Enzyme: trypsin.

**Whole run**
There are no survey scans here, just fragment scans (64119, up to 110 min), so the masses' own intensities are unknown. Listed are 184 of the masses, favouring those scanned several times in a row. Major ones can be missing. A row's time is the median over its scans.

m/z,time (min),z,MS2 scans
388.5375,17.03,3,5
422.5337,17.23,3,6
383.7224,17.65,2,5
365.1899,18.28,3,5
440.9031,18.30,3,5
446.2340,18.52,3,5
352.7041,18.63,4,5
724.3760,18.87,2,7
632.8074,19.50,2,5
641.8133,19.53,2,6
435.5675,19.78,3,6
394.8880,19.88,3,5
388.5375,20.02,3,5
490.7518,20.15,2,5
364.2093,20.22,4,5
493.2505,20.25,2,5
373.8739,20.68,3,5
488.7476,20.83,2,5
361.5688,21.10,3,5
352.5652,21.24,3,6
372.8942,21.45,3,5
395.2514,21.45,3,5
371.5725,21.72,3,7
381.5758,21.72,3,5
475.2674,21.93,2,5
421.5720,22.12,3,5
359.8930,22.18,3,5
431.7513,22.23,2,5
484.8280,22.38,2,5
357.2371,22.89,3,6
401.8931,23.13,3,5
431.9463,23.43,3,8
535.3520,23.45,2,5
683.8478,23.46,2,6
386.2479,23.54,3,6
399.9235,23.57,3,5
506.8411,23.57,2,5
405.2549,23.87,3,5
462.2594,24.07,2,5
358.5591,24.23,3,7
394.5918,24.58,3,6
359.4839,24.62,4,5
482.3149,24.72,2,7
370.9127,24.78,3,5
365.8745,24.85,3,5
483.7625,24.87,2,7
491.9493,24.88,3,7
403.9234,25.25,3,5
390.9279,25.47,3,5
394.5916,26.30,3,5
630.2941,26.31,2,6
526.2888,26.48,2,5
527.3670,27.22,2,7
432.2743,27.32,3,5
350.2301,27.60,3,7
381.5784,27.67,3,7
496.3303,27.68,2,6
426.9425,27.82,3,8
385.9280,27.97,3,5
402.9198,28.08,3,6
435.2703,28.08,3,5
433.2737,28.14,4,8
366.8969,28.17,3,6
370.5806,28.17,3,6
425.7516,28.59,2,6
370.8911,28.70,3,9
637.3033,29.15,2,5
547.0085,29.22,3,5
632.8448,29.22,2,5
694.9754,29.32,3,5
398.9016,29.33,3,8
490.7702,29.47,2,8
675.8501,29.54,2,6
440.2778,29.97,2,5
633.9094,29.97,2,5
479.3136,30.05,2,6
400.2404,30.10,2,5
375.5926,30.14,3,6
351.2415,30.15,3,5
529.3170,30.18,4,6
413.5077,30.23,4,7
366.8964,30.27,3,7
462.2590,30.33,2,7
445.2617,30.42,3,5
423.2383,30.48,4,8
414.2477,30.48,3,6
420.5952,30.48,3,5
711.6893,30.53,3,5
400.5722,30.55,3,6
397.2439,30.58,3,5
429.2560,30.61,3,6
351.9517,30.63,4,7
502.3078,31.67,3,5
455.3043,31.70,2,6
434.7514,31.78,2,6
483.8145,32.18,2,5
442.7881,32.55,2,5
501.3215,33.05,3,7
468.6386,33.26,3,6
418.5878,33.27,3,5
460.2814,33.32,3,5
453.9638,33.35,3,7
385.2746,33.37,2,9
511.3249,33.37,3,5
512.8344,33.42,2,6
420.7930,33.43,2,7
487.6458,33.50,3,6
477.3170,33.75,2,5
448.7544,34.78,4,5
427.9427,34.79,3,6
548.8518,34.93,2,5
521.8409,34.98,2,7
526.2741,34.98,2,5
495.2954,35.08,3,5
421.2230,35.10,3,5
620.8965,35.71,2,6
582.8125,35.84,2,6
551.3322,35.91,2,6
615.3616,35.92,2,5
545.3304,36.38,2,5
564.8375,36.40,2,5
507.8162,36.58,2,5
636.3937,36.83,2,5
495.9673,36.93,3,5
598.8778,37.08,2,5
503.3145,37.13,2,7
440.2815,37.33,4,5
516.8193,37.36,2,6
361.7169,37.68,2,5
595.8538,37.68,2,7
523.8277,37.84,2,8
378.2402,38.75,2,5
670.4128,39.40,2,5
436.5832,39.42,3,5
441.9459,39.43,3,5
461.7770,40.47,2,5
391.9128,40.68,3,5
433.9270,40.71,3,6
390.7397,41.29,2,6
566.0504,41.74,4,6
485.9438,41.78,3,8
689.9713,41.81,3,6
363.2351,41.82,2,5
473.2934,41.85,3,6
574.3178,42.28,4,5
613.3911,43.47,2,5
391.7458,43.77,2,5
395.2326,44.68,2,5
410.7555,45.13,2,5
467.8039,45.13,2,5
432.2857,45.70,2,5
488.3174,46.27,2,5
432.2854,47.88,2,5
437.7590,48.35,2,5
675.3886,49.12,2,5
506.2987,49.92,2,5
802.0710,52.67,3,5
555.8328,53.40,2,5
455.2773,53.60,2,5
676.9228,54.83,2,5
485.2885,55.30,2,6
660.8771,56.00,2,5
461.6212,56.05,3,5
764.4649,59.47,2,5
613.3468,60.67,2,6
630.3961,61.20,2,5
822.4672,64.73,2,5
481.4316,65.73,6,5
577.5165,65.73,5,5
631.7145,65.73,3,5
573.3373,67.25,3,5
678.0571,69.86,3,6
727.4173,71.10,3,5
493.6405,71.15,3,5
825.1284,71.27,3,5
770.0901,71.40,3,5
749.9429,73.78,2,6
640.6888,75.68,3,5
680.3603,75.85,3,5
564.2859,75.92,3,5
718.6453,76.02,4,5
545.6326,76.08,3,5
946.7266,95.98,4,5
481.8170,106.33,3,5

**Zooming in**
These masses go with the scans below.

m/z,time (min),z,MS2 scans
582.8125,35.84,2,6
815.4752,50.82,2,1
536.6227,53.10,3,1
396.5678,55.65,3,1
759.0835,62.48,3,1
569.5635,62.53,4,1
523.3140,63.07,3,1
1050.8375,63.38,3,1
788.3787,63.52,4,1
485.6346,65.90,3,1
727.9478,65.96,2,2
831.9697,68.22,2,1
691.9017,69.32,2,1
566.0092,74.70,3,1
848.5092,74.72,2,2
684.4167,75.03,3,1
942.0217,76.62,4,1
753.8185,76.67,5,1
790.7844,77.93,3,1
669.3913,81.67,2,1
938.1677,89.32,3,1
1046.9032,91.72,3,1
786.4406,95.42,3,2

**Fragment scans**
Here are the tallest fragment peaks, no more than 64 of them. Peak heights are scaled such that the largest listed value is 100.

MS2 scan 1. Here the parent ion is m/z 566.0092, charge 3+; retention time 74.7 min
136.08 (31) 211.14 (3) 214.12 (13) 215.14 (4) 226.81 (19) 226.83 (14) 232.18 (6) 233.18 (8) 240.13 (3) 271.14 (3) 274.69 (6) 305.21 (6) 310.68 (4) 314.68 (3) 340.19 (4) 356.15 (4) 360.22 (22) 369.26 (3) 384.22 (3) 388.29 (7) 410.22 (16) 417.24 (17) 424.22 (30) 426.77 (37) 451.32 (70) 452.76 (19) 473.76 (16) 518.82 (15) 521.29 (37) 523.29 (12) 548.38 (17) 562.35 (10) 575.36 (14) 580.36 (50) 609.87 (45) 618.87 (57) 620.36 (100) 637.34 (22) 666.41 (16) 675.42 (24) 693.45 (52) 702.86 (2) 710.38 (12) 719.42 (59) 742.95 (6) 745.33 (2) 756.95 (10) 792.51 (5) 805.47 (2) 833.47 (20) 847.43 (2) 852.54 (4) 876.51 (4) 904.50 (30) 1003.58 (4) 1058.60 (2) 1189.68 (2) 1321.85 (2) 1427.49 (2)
Explained peaks: 451.32 y1, 580.36 y2, 693.45 y3, 792.51 y4, 521.29 b2, 620.36 b3, 719.42 b4, 833.47 b5, 904.50 b6, 1003.58 b7, 562.35 y2-H2O, 805.47 a5, 876.51 a6, 214.12 int VN, 384.22 int VVNA, 305.21 cleaved tag
Best hit: [+304.2071]-TDVVNAVLEK[+304.2071]
How sure: confident, 99%
Close rivals: none close

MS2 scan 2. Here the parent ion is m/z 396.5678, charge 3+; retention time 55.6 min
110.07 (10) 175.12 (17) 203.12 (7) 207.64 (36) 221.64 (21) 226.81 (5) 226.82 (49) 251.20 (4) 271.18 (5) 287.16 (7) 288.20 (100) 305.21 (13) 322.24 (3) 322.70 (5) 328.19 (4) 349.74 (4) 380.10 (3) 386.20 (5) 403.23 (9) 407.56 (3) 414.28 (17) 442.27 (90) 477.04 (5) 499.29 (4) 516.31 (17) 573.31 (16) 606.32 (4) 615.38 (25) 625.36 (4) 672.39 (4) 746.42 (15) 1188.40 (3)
Explained peaks: 175.12 y1, 288.20 y2, 403.23 y3, 516.31 y4, 615.38 y5, 746.42 y6, 442.27 b1, 221.64 b1++, 573.31 b2, 287.16 b2++, 672.39 b3, 271.18 y2-NH3, 386.20 y3-NH3, 499.29 y4-NH3, 414.28 a1, 328.19 int VID, 110.07 immonium H, 305.21 cleaved tag
Best hit: [+304.2071]-HMVIDLR
How sure: confident, 99%
Close rivals: none close

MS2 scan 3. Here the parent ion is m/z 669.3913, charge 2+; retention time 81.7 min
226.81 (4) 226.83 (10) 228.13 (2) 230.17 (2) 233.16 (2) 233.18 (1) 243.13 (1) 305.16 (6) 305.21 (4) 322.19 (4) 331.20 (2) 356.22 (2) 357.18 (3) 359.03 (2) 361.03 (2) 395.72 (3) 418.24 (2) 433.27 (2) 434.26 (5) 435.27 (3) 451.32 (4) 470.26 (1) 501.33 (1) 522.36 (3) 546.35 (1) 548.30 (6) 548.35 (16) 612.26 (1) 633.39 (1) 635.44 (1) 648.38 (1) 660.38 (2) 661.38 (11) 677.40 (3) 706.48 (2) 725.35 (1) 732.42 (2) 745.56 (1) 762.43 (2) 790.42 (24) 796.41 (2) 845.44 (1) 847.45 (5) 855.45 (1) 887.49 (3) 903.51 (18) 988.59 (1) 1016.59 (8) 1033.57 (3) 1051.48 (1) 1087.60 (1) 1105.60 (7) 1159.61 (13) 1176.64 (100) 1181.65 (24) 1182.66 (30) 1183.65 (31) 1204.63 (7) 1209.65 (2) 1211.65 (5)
Explained peaks: 322.19 y2, 435.27 y3, 548.35 y4, 677.40 y5, 434.26 b1, 548.30 b2, 661.38 b3, 790.42 b4, 903.51 b5, 1016.59 b6, 305.16 y2-NH3, 418.24 y3-NH3, 887.49 y7-NH3, 633.39 a3, 762.43 a4, 988.59 a6, 660.38 prec-H2O++, 356.22 int LEL, 357.18 int NLE, 470.26 int NLEL, 305.21 cleaved tag
Best hit: [+304.2071]-ENLELLFR
How sure: confident, 99%
Close rivals: none close

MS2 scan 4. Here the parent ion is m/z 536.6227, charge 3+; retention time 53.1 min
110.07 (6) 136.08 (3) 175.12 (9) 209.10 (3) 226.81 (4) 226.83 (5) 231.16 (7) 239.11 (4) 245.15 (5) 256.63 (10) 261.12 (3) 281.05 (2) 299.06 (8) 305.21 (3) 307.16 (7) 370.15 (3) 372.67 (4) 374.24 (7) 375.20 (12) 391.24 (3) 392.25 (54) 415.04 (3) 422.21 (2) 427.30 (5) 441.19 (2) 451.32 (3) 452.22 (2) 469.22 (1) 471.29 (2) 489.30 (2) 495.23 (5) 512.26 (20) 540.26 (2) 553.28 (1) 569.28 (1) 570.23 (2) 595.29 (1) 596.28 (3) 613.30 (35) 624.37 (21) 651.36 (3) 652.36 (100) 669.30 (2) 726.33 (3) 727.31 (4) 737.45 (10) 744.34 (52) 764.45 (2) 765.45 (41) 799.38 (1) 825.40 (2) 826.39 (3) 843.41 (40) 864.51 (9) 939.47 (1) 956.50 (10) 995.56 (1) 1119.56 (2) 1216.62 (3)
Explained peaks: 175.12 y1, 375.20 y3, 512.26 y4, 256.63 y4++, 613.30 y5, 307.16 y5++, 744.34 y6, 372.67 y6++, 843.41 y7, 422.21 y7++, 956.50 y8, 1119.56 y9, 1216.62 y10, 392.25 b1, 489.30 b2, 652.36 b3, 765.45 b4, 864.51 b5, 995.56 b6, 495.23 y4-NH3, 595.29 y5-H2O, 596.28 y5-NH3, 726.33 y6-H2O, 727.31 y6-NH3, 825.40 y7-H2O, 826.39 y7-NH3, 939.47 y8-NH3, 471.29 b2-H2O, 624.37 a3, 737.45 a4, 209.10 int HA, 239.11 int TH, 261.12 int PY, 370.15 int MTH, 441.19 int MTHA, 469.22 int VMTH, 110.07 immonium H, 136.08 immonium Y, 305.21 cleaved tag
Best hit: [+304.2071]-SPYIVMTHAER
How sure: confident, 99%
Close rivals: none close

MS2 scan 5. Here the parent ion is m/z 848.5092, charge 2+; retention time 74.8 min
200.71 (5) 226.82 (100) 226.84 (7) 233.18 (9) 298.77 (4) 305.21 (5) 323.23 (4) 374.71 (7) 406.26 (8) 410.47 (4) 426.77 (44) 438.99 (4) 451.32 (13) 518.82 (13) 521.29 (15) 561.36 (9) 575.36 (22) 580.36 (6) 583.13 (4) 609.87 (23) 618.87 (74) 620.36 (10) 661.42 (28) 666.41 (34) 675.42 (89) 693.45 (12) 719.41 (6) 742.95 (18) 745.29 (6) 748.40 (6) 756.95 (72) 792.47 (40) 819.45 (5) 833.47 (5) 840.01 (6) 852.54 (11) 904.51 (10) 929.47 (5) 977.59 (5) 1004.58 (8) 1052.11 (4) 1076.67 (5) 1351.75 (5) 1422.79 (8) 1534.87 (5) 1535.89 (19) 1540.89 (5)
The same neutral mass as scan 1, in a different charge state and at about the same time. Shared peaks include scan 1's b2, b3, b5, b6, y1, y2 and y3.
Explained peaks: 451.32 y1, 580.36 y2, 693.45 y3, 977.59 y6, 1076.67 y7, 406.26 b1, 521.29 b2, 620.36 b3, 833.47 b5, 904.51 b6, 305.21 cleaved tag
Best hit: [+304.2071]-TDVVNAVLEK[+304.2071]
How sure: probable, 90%
Close rivals: none close

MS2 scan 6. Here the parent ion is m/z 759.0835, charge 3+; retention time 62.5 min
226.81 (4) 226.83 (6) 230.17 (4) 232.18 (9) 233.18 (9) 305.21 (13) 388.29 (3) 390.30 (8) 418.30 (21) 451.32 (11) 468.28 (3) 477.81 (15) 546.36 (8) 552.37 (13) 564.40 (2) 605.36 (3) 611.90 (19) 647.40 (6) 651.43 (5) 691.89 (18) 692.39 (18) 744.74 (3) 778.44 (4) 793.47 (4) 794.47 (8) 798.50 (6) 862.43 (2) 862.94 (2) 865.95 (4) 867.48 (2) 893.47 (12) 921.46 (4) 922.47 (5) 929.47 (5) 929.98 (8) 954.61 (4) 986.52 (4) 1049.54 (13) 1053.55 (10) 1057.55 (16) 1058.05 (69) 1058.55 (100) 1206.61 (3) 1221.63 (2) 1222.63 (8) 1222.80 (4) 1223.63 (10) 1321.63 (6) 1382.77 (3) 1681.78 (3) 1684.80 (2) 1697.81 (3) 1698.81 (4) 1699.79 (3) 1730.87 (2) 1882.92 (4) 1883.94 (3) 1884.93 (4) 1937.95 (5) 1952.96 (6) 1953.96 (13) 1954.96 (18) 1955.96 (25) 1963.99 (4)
Explained peaks: 451.32 y1, 552.37 y2, 651.43 y3, 798.50 y4, 954.61 y5, 477.81 y5++, 1382.77 y9, 691.89 y9++, 929.47 y13++, 418.30 b1, 546.36 b2, 647.40 b3, 778.44 b4, 893.47 b5, 1206.61 b8, 1321.63 b9, 862.43 b12++, 390.30 a1, 305.21 cleaved tag, 692.39 y9++ isotope, 862.94 b12++ isotope, 929.98 y13++ isotope
Best hit: [+304.2071]-IQTMDNQADRFVTK[+304.2071]
How sure: confident, 99%
Close rivals: none close

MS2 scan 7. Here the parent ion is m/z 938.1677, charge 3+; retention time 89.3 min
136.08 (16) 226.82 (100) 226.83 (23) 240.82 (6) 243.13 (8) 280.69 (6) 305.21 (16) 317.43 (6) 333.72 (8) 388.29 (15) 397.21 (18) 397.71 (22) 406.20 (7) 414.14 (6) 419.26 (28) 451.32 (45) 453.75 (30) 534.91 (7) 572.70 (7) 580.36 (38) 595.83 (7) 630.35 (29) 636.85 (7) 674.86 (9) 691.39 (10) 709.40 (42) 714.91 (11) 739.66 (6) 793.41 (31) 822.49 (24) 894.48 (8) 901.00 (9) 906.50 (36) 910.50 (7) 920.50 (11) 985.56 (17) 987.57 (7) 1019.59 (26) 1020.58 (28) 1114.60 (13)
Explained peaks: 451.32 y1, 580.36 y2, 709.40 y3, 822.49 y4, 985.56 y5, 1114.60 y6, 419.26 b1, 630.35 b3, 793.41 b4, 906.50 b5, 1019.59 b6, 691.39 y3-H2O, 243.13 int LE, 406.20 int YLE, 136.08 immonium Y, 305.21 cleaved tag, 1020.58 b6 isotope
Best hit: [+304.2071]-NPNYLISTTGGYLEYLEEK[+304.2071]
How sure: confident, 99%
Close rivals: none close

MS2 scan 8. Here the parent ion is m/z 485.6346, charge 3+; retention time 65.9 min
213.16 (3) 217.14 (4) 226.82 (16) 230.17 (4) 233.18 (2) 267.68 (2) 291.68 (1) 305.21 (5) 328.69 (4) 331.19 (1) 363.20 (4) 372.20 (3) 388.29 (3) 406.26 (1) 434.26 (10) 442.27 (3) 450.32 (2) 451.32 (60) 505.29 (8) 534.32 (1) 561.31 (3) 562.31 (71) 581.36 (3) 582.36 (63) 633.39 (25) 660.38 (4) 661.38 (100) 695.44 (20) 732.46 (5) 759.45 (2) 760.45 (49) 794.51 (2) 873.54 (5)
Explained peaks: 451.32 y1, 582.36 y2, 291.68 y2++, 695.44 y3, 794.51 y4, 434.26 b1, 505.29 b2, 562.31 b3, 661.38 b4, 760.45 b5, 873.54 b6, 406.26 a1, 534.32 a3, 633.39 a4, 732.46 a5, 213.16 int VL, 305.21 cleaved tag
Best hit: [+304.2071]-EAGVVLMK[+304.2071]
How sure: confident, 99%
Close rivals: none close

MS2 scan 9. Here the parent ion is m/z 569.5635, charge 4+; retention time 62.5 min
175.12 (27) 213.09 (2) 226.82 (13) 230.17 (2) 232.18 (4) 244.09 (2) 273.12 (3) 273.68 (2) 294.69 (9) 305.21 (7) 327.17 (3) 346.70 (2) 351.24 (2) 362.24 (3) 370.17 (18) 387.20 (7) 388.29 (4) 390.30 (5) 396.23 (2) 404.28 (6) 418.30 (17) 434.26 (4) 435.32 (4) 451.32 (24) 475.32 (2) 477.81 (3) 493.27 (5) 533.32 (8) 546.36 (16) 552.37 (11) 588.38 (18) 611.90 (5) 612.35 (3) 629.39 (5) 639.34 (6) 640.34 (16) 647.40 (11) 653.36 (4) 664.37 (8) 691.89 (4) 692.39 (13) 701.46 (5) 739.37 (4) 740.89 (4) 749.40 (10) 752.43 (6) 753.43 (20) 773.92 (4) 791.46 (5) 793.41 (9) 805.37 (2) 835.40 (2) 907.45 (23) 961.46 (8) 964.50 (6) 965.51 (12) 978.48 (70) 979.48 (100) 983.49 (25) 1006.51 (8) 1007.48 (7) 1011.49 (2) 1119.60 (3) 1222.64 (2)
The same neutral mass as scan 6, in a different charge state and at about the same time. Shared peaks include scan 6's b1, b2, b3, y1, y2, y5++ and y9++.
Explained peaks: 451.32 y1, 552.37 y2, 477.81 y5++, 691.89 y9++, 749.40 y10++, 418.30 b1, 546.36 b2, 647.40 b3, 739.37 b10++, 740.89 y10-NH3++, 629.39 b3-H2O, 390.30 a1, 305.21 cleaved tag
Best hit: [+304.2071]-IQTMDNQADRFVTK[+304.2071]
How sure: confident, 99%
Close rivals: none close
Apparently also in the isolation window: [+304.2071]-GMFLPDR/2 at m/z 570.31, with 175.12 y1, 387.20 y3, 493.27 b2, 640.34 b3, 753.43 b4, 965.51 b6

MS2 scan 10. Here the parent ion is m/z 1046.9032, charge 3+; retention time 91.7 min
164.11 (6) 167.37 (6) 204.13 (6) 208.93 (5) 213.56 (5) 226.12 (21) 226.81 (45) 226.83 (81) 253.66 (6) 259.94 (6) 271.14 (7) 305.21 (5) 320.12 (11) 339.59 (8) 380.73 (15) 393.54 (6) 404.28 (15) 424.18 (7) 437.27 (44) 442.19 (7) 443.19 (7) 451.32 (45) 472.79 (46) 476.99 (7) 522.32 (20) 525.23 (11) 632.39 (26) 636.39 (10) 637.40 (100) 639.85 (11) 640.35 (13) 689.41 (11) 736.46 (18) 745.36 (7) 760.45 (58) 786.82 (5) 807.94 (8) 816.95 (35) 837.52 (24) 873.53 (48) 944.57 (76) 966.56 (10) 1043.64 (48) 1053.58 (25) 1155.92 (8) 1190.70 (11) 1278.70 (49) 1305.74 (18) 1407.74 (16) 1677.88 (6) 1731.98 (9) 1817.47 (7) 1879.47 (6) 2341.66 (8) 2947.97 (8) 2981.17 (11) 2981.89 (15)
Explained peaks: 451.32 y1, 637.40 y2, 736.46 y3, 837.52 y4, 966.56 y5, 1053.58 y6, 1278.70 y8, 639.85 y8++, 1407.74 y9, 1677.88 y12, 404.28 b1, 632.39 b3, 689.41 b4, 760.45 b5, 873.53 b6, 944.57 b7, 1043.64 b8, 1190.70 b9, 1305.74 b10, 226.12 int PQ, 271.14 int GVN, 320.12 int FDG, 442.19 int EPQS, 305.21 cleaved tag, 640.35 y8++ isotope
Best hit: [+304.2071]-VLDGAIAVFDGVNGVEPQSETVWK[+304.2071]
How sure: confident, 99%
Close rivals: none close

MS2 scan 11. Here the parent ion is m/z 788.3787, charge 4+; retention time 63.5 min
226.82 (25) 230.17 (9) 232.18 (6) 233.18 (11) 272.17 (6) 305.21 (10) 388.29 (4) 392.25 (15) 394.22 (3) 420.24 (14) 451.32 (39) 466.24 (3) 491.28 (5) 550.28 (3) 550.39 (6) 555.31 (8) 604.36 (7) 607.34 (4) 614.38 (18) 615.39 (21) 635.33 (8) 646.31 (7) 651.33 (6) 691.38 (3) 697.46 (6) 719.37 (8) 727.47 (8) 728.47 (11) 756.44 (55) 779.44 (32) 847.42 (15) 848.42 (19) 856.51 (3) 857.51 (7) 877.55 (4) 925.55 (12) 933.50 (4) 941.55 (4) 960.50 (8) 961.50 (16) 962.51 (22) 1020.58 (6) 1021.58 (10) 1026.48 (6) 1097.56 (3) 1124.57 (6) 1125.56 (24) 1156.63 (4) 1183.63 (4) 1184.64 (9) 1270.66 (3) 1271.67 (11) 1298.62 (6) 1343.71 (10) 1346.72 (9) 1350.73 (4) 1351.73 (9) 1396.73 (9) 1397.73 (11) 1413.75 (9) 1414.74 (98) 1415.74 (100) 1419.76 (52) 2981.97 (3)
Explained peaks: 646.31 y6, 1298.62 y13, 420.24 b1, 491.28 b2, 604.36 b3, 392.25 a1, 305.21 cleaved tag
Best hit: [+304.2071]-DALNSGSAGTEDEVTTPAADNAIAEAAER
How sure: possible, 60%
Close rivals: none close
Apparently also in the isolation window: [+304.2071]-DNTPM[+15.9949]FVK[+304.2071]/2 at m/z 788.44, with 451.32 y1, 550.39 y2, 635.33 b3, 697.46 y3, 941.55 y5, 1026.48 b6, 1156.63 y7

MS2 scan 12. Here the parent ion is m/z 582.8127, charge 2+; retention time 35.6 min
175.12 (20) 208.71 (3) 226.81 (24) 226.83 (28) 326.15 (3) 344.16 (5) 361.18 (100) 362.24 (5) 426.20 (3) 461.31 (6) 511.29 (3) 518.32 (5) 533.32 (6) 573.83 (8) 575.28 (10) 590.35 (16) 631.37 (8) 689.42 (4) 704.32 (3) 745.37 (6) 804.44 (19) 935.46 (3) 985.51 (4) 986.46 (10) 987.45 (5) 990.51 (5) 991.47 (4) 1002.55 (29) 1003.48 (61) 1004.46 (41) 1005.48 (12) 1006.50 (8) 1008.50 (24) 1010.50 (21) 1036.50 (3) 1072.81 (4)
Explained peaks: 175.12 y1, 361.18 y3, 575.28 y5, 704.32 y6, 362.24 b1, 461.31 b2, 590.35 b3, 689.42 b4, 804.44 b5, 990.51 b7, 344.16 y3-NH3
Best hit: [+304.2071]-GVEVDGER
How sure: confident, 99%
Close rivals: none close

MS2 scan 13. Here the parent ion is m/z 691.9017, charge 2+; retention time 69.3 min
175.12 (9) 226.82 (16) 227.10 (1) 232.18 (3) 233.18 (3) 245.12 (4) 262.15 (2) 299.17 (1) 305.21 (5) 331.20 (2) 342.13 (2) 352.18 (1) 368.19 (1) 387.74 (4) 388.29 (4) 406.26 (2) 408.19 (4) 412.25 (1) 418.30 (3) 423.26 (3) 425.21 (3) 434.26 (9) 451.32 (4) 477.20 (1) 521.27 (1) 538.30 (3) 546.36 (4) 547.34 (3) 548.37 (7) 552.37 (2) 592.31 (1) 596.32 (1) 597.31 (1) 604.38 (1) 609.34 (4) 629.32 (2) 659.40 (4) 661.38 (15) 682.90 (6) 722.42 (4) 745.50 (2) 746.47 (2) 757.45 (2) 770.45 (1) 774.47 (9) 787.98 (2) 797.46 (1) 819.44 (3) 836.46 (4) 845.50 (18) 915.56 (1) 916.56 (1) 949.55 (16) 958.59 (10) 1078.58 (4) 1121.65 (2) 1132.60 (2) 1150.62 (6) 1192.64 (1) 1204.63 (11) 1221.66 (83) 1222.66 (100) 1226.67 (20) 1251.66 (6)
Explained peaks: 175.12 y1, 262.15 y2, 425.21 y3, 538.30 y4, 609.34 y5, 722.42 y6, 836.46 y7, 949.55 y8, 434.26 b1, 547.34 b2, 661.38 b3, 774.47 b4, 845.50 b5, 958.59 b6, 1121.65 b7, 245.12 y2-NH3, 408.19 y3-NH3, 521.27 y4-NH3, 592.31 y5-NH3, 819.44 y7-NH3, 406.26 a1, 746.47 a4, 682.90 prec-H2O++, 299.17 int NLA, 412.25 int LNLA, 305.21 cleaved tag
Best hit: [+304.2071]-ELNLALYSR
How sure: confident, 99%
Close rivals: none close

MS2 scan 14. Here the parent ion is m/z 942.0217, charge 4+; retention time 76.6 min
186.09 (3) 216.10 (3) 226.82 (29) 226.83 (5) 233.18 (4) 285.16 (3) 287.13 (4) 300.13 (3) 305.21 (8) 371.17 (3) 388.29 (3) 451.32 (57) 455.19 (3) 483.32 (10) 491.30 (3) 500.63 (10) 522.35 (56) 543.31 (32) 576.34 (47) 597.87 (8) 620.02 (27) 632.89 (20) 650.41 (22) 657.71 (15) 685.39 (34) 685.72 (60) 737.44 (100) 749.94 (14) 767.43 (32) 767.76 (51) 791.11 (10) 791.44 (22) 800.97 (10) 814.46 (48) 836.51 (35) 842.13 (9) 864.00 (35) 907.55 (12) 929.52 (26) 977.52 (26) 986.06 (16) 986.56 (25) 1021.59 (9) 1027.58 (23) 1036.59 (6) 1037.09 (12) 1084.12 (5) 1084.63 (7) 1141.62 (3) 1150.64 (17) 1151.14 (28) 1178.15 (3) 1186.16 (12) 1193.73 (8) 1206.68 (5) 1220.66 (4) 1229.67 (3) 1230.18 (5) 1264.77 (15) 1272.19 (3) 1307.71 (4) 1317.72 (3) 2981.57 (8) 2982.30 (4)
Explained peaks: 451.32 y1, 522.35 y2, 650.41 y3, 737.44 y4, 836.51 y5, 907.55 y6, 1021.59 y7, 1206.68 y9, 1307.71 y10, 483.32 b3++, 1193.73 b5, 1264.77 b6, 632.89 b6++, 749.94 b8++, 814.46 b9++, 543.31 b9+++, 864.00 b10++, 576.34 b10+++, 929.52 b11++, 620.02 b11+++, 986.06 b12++, 657.71 b12+++, 1036.59 b13++, 1150.64 b15++, 767.43 b15+++, 1186.16 b16++, 791.11 b16+++, 1229.67 b17++, 1027.58 b13-H2O++, 1084.12 b14-H2O++, 1220.66 b17-H2O++, 186.09 int GQ, 216.10 int SQ, 285.16 int NAV, 287.13 int TGQ, 300.13 int GQN, 371.17 int GQNA, 305.21 cleaved tag, 767.76 b15+++ isotope, 791.44 b16+++ isotope, 986.56 b12++ isotope, 1037.09 b13++ isotope, 1084.63 b14-H2O++ isotope, 1151.14 b15++ isotope, 1230.18 b17++ isotope
Best hit: [+304.2071]-K[+304.2071]LDVEAPHEVMLTIDASTGQNAVSQAK[+304.2071]
How sure: confident, 99%
Close rivals: none close

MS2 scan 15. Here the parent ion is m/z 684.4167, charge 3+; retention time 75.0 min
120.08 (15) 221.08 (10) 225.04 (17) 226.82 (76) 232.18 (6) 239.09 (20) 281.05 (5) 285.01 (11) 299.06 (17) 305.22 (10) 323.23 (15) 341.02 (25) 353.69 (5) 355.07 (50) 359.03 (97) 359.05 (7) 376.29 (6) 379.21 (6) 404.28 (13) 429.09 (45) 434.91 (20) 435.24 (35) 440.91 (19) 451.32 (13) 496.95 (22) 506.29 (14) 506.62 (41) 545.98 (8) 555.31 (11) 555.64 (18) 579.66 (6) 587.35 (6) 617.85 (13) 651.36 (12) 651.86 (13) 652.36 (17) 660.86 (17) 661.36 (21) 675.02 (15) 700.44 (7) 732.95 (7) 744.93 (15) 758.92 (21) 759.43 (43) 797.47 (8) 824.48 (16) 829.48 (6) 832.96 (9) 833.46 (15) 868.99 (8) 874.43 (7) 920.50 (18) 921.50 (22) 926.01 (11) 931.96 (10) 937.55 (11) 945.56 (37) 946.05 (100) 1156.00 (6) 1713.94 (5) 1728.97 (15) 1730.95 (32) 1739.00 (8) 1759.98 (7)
Explained peaks: 587.35 y5, 700.44 y6, 829.48 y7, 824.48 y12++, 404.28 b1, 732.95 b8++, 797.47 b9++, 376.29 a1, 305.22 cleaved tag
Best hit: [+304.2071]-VGLSK[+304.2071]EEIELLGR
How sure: probable, 90%
Close rivals: none close

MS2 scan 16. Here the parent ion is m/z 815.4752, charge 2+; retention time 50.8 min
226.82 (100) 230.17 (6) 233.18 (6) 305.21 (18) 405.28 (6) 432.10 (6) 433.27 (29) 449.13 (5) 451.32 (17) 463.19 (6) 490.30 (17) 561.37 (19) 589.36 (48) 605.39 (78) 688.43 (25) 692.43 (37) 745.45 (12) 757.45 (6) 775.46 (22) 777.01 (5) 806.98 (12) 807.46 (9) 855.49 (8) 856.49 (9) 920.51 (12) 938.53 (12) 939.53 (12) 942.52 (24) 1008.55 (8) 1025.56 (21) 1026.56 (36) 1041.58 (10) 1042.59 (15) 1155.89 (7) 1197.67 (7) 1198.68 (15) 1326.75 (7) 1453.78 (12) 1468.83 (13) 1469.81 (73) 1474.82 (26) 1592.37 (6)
Explained peaks: 451.32 y1, 605.39 y3, 692.43 y4, 855.49 y5, 942.52 y6, 1041.58 y7, 1197.67 y9, 433.27 b1, 490.30 b2, 589.36 b3, 688.43 b4, 775.46 b5, 938.53 b6, 1025.56 b7, 757.45 b5-H2O, 920.51 b6-H2O, 405.28 a1, 561.37 a3, 305.21 cleaved tag, 939.53 b6 isotope
Best hit: [+304.2071]-QGVVSYSPGK[+304.2071]
How sure: confident, 99%
Close rivals: none close

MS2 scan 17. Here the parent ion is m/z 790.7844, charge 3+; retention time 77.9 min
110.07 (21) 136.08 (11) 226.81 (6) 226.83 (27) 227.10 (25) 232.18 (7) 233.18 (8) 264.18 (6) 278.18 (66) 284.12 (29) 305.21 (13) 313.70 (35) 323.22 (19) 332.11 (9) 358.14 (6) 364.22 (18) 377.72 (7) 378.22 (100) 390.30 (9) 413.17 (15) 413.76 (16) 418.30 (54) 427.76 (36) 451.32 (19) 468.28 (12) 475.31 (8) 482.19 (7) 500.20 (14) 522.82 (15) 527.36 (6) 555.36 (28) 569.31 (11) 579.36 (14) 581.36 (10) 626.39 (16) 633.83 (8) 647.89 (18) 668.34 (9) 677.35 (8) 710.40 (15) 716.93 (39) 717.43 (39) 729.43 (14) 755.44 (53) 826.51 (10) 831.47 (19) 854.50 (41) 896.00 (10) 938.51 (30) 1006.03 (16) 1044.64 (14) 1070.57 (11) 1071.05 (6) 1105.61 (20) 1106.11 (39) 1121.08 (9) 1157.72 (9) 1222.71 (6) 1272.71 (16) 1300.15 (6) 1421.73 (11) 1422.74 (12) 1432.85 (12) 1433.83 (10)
Explained peaks: 475.31 y5++, 1222.71 y8, 1432.85 y10, 716.93 y10++, 468.28 b1, 581.36 b2, 710.40 b3, 938.51 b5, 136.08 immonium Y, 305.21 cleaved tag, 717.43 y10++ isotope
Best hit: [+304.2071]-YLEIDPLSADK[+304.2071]TQLR
How sure: probable, 90%
Close rivals: none close

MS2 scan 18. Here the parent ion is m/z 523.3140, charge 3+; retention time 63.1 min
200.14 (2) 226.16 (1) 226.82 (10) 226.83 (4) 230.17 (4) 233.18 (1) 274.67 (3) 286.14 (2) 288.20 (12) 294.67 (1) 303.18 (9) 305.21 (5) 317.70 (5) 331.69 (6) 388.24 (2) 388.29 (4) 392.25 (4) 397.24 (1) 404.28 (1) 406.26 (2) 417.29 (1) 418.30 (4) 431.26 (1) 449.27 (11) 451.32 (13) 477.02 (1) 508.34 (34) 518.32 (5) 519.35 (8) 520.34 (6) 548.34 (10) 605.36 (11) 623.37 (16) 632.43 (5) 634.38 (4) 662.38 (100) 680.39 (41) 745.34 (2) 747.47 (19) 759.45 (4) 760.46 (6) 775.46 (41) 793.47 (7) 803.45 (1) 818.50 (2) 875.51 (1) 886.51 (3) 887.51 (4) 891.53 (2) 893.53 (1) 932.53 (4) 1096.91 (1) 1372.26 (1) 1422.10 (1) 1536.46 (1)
Explained peaks: 451.32 y1, 226.16 y1++, 508.34 y2, 623.37 y3, 680.39 y4, 793.47 y5, 397.24 y5++, 392.25 b1, 449.27 b2, 548.34 b3, 605.36 b4, 662.38 b5, 775.46 b6, 303.18 y3-H2O++, 331.69 y4-H2O++, 388.24 y5-H2O++, 431.26 b2-H2O, 520.34 a3, 634.38 a5, 747.47 a6, 286.14 int LGD, 305.21 cleaved tag
Best hit: [+304.2071]-SGVGGILGDGK[+304.2071]
How sure: confident, 99%
Close rivals: none close

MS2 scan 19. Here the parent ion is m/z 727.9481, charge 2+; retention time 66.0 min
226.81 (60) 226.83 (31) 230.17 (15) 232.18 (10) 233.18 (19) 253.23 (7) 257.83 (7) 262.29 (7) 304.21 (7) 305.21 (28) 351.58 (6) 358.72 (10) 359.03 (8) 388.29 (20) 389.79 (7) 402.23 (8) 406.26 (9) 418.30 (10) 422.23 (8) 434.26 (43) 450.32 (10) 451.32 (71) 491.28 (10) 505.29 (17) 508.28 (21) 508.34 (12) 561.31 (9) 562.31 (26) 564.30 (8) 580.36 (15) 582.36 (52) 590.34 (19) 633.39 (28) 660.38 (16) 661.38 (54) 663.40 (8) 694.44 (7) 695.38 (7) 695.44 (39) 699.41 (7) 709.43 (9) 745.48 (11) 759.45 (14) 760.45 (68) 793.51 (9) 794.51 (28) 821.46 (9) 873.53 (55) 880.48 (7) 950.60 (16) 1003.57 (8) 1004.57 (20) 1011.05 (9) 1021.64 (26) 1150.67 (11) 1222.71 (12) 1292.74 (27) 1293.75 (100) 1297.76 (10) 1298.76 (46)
The same neutral mass as scan 8, at another charge and at about the same time. Shared peaks include scan 8's b3, b4, b5, b6, y1, y2, y3 and y4.
Explained peaks: 451.32 y1, 582.36 y2, 695.44 y3, 794.51 y4, 950.60 y6, 1021.64 y7, 434.26 b1, 505.29 b2, 562.31 b3, 661.38 b4, 760.45 b5, 873.53 b6, 1004.57 b7, 406.26 a1, 633.39 a4, 305.21 cleaved tag
Best hit: [+304.2071]-EAGVVLMK[+304.2071]
How sure: confident, 99%
Close rivals: none close

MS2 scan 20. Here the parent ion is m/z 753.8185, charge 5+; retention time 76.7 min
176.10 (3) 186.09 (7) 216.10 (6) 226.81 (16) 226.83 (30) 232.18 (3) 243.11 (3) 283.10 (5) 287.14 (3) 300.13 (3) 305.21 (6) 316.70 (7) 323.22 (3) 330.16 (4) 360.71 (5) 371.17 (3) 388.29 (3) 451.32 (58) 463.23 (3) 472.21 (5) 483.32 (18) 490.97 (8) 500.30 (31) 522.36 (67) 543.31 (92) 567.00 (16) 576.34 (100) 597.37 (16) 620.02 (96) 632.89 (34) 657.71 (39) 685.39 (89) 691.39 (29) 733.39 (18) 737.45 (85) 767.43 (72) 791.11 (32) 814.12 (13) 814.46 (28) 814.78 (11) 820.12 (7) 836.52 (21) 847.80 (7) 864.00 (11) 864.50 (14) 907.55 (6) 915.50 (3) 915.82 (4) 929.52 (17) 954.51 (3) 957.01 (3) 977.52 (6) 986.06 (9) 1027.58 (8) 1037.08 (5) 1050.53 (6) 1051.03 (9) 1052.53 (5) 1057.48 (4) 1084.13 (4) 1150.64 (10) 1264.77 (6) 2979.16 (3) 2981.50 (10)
Same neutral mass as scan 14, at another charge and at about the same time. Shared peaks include that scan's b15++, b15+++, b16+++, y1, y2, y4, y5 and y6.
Explained peaks: 451.32 y1, 522.36 y2, 737.45 y4, 836.52 y5, 907.55 y6, 733.39 y12++, 954.51 y16++, 483.32 b3++, 597.37 b5++, 1264.77 b6, 632.89 b6++, 500.30 b8+++, 543.31 b9+++, 864.00 b10++, 576.34 b10+++, 929.52 b11++, 620.02 b11+++, 986.06 b12++, 657.71 b12+++, 691.39 b13+++, 1150.64 b15++, 767.43 b15+++, 791.11 b16+++, 820.12 b17+++, 915.50 b20+++, 360.71 y4-NH3++, 1027.58 b13-H2O++, 1084.13 b14-H2O++, 186.09 int GQ, 216.10 int SQ, 243.11 int QN, 287.14 int TGQ, 300.13 int GQN, 330.16 int TID, 371.17 int GQNA, 463.23 int PHEV, 305.21 cleaved tag, 864.50 b10++ isotope
Best hit: [+304.2071]-K[+304.2071]LDVEAPHEVMLTIDASTGQNAVSQAK[+304.2071]
How sure: confident, 99%
Close rivals: none close

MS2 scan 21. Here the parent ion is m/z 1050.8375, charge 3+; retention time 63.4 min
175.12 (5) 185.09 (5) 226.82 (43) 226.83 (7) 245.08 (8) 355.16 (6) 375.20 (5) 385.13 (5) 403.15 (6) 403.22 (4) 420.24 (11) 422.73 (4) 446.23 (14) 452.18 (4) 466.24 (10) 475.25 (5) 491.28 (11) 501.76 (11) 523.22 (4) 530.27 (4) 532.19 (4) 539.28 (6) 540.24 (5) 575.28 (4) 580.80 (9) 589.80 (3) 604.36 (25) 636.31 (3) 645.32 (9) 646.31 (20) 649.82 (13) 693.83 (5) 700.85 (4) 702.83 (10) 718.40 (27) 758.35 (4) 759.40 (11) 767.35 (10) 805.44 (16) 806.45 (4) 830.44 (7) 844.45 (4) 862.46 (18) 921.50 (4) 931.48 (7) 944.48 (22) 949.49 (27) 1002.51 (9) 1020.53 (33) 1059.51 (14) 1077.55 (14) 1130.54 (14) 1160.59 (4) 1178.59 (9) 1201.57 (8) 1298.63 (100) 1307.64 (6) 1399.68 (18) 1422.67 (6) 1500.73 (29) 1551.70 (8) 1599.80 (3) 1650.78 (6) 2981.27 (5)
Explained peaks: 175.12 y1, 375.20 y3, 446.23 y4, 575.28 y5, 646.31 y6, 759.40 y7, 830.44 y8, 944.48 y9, 1059.51 y10, 1130.54 y11, 1201.57 y12, 1298.63 y13, 649.82 y13++, 1399.68 y14, 1500.73 y15, 1599.80 y16, 420.24 b1, 491.28 b2, 604.36 b3, 718.40 b4, 805.44 b5, 862.46 b6, 949.49 b7, 1020.53 b8, 1077.55 b9, 1178.59 b10, 1307.64 b11, 1422.67 b12, 1551.70 b13, 1650.78 b14, 844.45 b6-H2O, 931.48 b7-H2O, 1002.51 b8-H2O, 1160.59 b10-H2O, 921.50 a7, 245.08 int ED, 355.16 int PAAD, 403.15 int GTED, 540.24 int PAADNA
Best hit: [+304.2071]-DALNSGSAGTEDEVTTPAADNAIAEAAER
How sure: confident, 99%
Close rivals: none close

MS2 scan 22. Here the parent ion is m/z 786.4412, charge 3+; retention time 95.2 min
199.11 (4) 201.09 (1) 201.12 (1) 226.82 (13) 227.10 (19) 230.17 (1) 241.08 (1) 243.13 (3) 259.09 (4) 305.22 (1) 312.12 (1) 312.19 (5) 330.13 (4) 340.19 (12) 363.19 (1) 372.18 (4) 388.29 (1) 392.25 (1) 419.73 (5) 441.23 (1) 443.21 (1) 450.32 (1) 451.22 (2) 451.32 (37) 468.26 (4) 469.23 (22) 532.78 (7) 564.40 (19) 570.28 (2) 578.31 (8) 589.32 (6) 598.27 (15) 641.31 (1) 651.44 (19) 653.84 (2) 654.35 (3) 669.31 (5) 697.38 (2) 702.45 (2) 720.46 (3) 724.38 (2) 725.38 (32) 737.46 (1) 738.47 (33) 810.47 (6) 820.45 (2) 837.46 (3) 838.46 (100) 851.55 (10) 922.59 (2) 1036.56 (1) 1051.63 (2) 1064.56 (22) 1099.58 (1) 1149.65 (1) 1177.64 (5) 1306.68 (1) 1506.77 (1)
Explained peaks: 451.32 y1, 564.40 y2, 651.44 y3, 738.47 y4, 851.55 y5, 922.59 y6, 1051.63 y7, 392.25 b1, 578.31 b3, 725.38 b4, 838.46 b5, 1064.56 b7, 1177.64 b8, 1306.68 b9, 1506.77 b11, 720.46 y4-H2O, 820.45 b5-H2O, 697.38 a4, 810.47 a5, 1036.56 a7, 1149.65 a8, 199.11 int PE-CO, 201.09 int EA, 201.12 int IS, 227.10 int PE, 241.08 int EE-H2O, 243.13 int EI, 259.09 int EE, 312.12 int EEA-H2O, 330.13 int EEA, 340.19 int LPE, 372.18 int EIE, 443.21 int IEEA, 469.23 int PEIE, 598.27 int PEIEE, 669.31 int PEIEEA, 305.22 cleaved tag
Best hit: [+304.2071]-SGEFLPEIEEAISSLK[+304.2071]
How sure: confident, 99%
Close rivals: none close

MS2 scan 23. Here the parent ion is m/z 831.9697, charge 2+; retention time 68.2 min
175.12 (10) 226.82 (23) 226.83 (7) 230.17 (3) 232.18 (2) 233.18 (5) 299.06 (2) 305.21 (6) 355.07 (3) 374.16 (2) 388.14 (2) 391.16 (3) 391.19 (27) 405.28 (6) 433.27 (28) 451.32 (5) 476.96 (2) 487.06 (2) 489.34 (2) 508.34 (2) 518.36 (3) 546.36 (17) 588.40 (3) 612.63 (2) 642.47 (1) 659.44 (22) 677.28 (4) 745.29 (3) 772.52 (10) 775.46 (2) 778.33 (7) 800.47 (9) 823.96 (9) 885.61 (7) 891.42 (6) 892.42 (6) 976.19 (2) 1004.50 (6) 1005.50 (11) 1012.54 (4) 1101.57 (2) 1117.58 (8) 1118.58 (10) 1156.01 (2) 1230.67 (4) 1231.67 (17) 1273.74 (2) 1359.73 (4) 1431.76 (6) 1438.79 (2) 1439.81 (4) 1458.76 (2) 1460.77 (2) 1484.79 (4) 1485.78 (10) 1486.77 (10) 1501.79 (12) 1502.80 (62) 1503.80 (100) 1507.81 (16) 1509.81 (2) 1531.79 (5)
Explained peaks: 175.12 y1, 391.19 y3, 677.28 y6, 778.33 y7, 891.42 y8, 1004.50 y9, 1117.58 y10, 1230.67 y11, 433.27 b1, 546.36 b2, 659.44 b3, 772.52 b4, 885.61 b5, 374.16 y3-NH3, 405.28 a1, 518.36 a2, 388.14 int TGND, 305.21 cleaved tag, 892.42 y8 isotope, 1118.58 y10 isotope
Best hit: [+304.2071]-QIILLTGNDSER
How sure: confident, 99%
Close rivals: none close

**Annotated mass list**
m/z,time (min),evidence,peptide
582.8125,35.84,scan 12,[+304.2071]-GVEVDGER
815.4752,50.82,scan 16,[+304.2071]-QGVVSYSPGK[+304.2071]
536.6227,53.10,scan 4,[+304.2071]-SPYIVMTHAER
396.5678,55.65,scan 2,[+304.2071]-HMVIDLR
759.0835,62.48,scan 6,[+304.2071]-IQTMDNQADRFVTK[+304.2071]
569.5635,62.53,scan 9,[+304.2071]-IQTMDNQADRFVTK[+304.2071]
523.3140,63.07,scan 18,[+304.2071]-SGVGGILGDGK[+304.2071]
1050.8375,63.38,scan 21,[+304.2071]-DALNSGSAGTEDEVTTPAADNAIAEAAER
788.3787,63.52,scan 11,[+304.2071]-DALNSGSAGTEDEVTTPAADNAIAEAAER (uncertain)
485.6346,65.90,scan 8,[+304.2071]-EAGVVLMK[+304.2071]
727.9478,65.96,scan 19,[+304.2071]-EAGVVLMK[+304.2071]
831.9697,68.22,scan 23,[+304.2071]-QIILLTGNDSER
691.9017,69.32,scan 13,[+304.2071]-ELNLALYSR
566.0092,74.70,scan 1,[+304.2071]-TDVVNAVLEK[+304.2071]
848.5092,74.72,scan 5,[+304.2071]-TDVVNAVLEK[+304.2071]
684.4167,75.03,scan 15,[+304.2071]-VGLSK[+304.2071]EEIELLGR
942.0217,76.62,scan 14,[+304.2071]-K[+304.2071]LDVEAPHEVMLTIDASTGQNAVSQAK[+304.2071]
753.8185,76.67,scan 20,[+304.2071]-K[+304.2071]LDVEAPHEVMLTIDASTGQNAVSQAK[+304.2071]
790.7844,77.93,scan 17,[+304.2071]-YLEIDPLSADK[+304.2071]TQLR
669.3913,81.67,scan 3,[+304.2071]-ENLELLFR
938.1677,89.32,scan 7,[+304.2071]-NPNYLISTTGGYLEYLEEK[+304.2071]
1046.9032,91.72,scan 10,[+304.2071]-VLDGAIAVFDGVNGVEPQSETVWK[+304.2071]
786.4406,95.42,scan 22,[+304.2071]-SGEFLPEIEEAISSLK[+304.2071]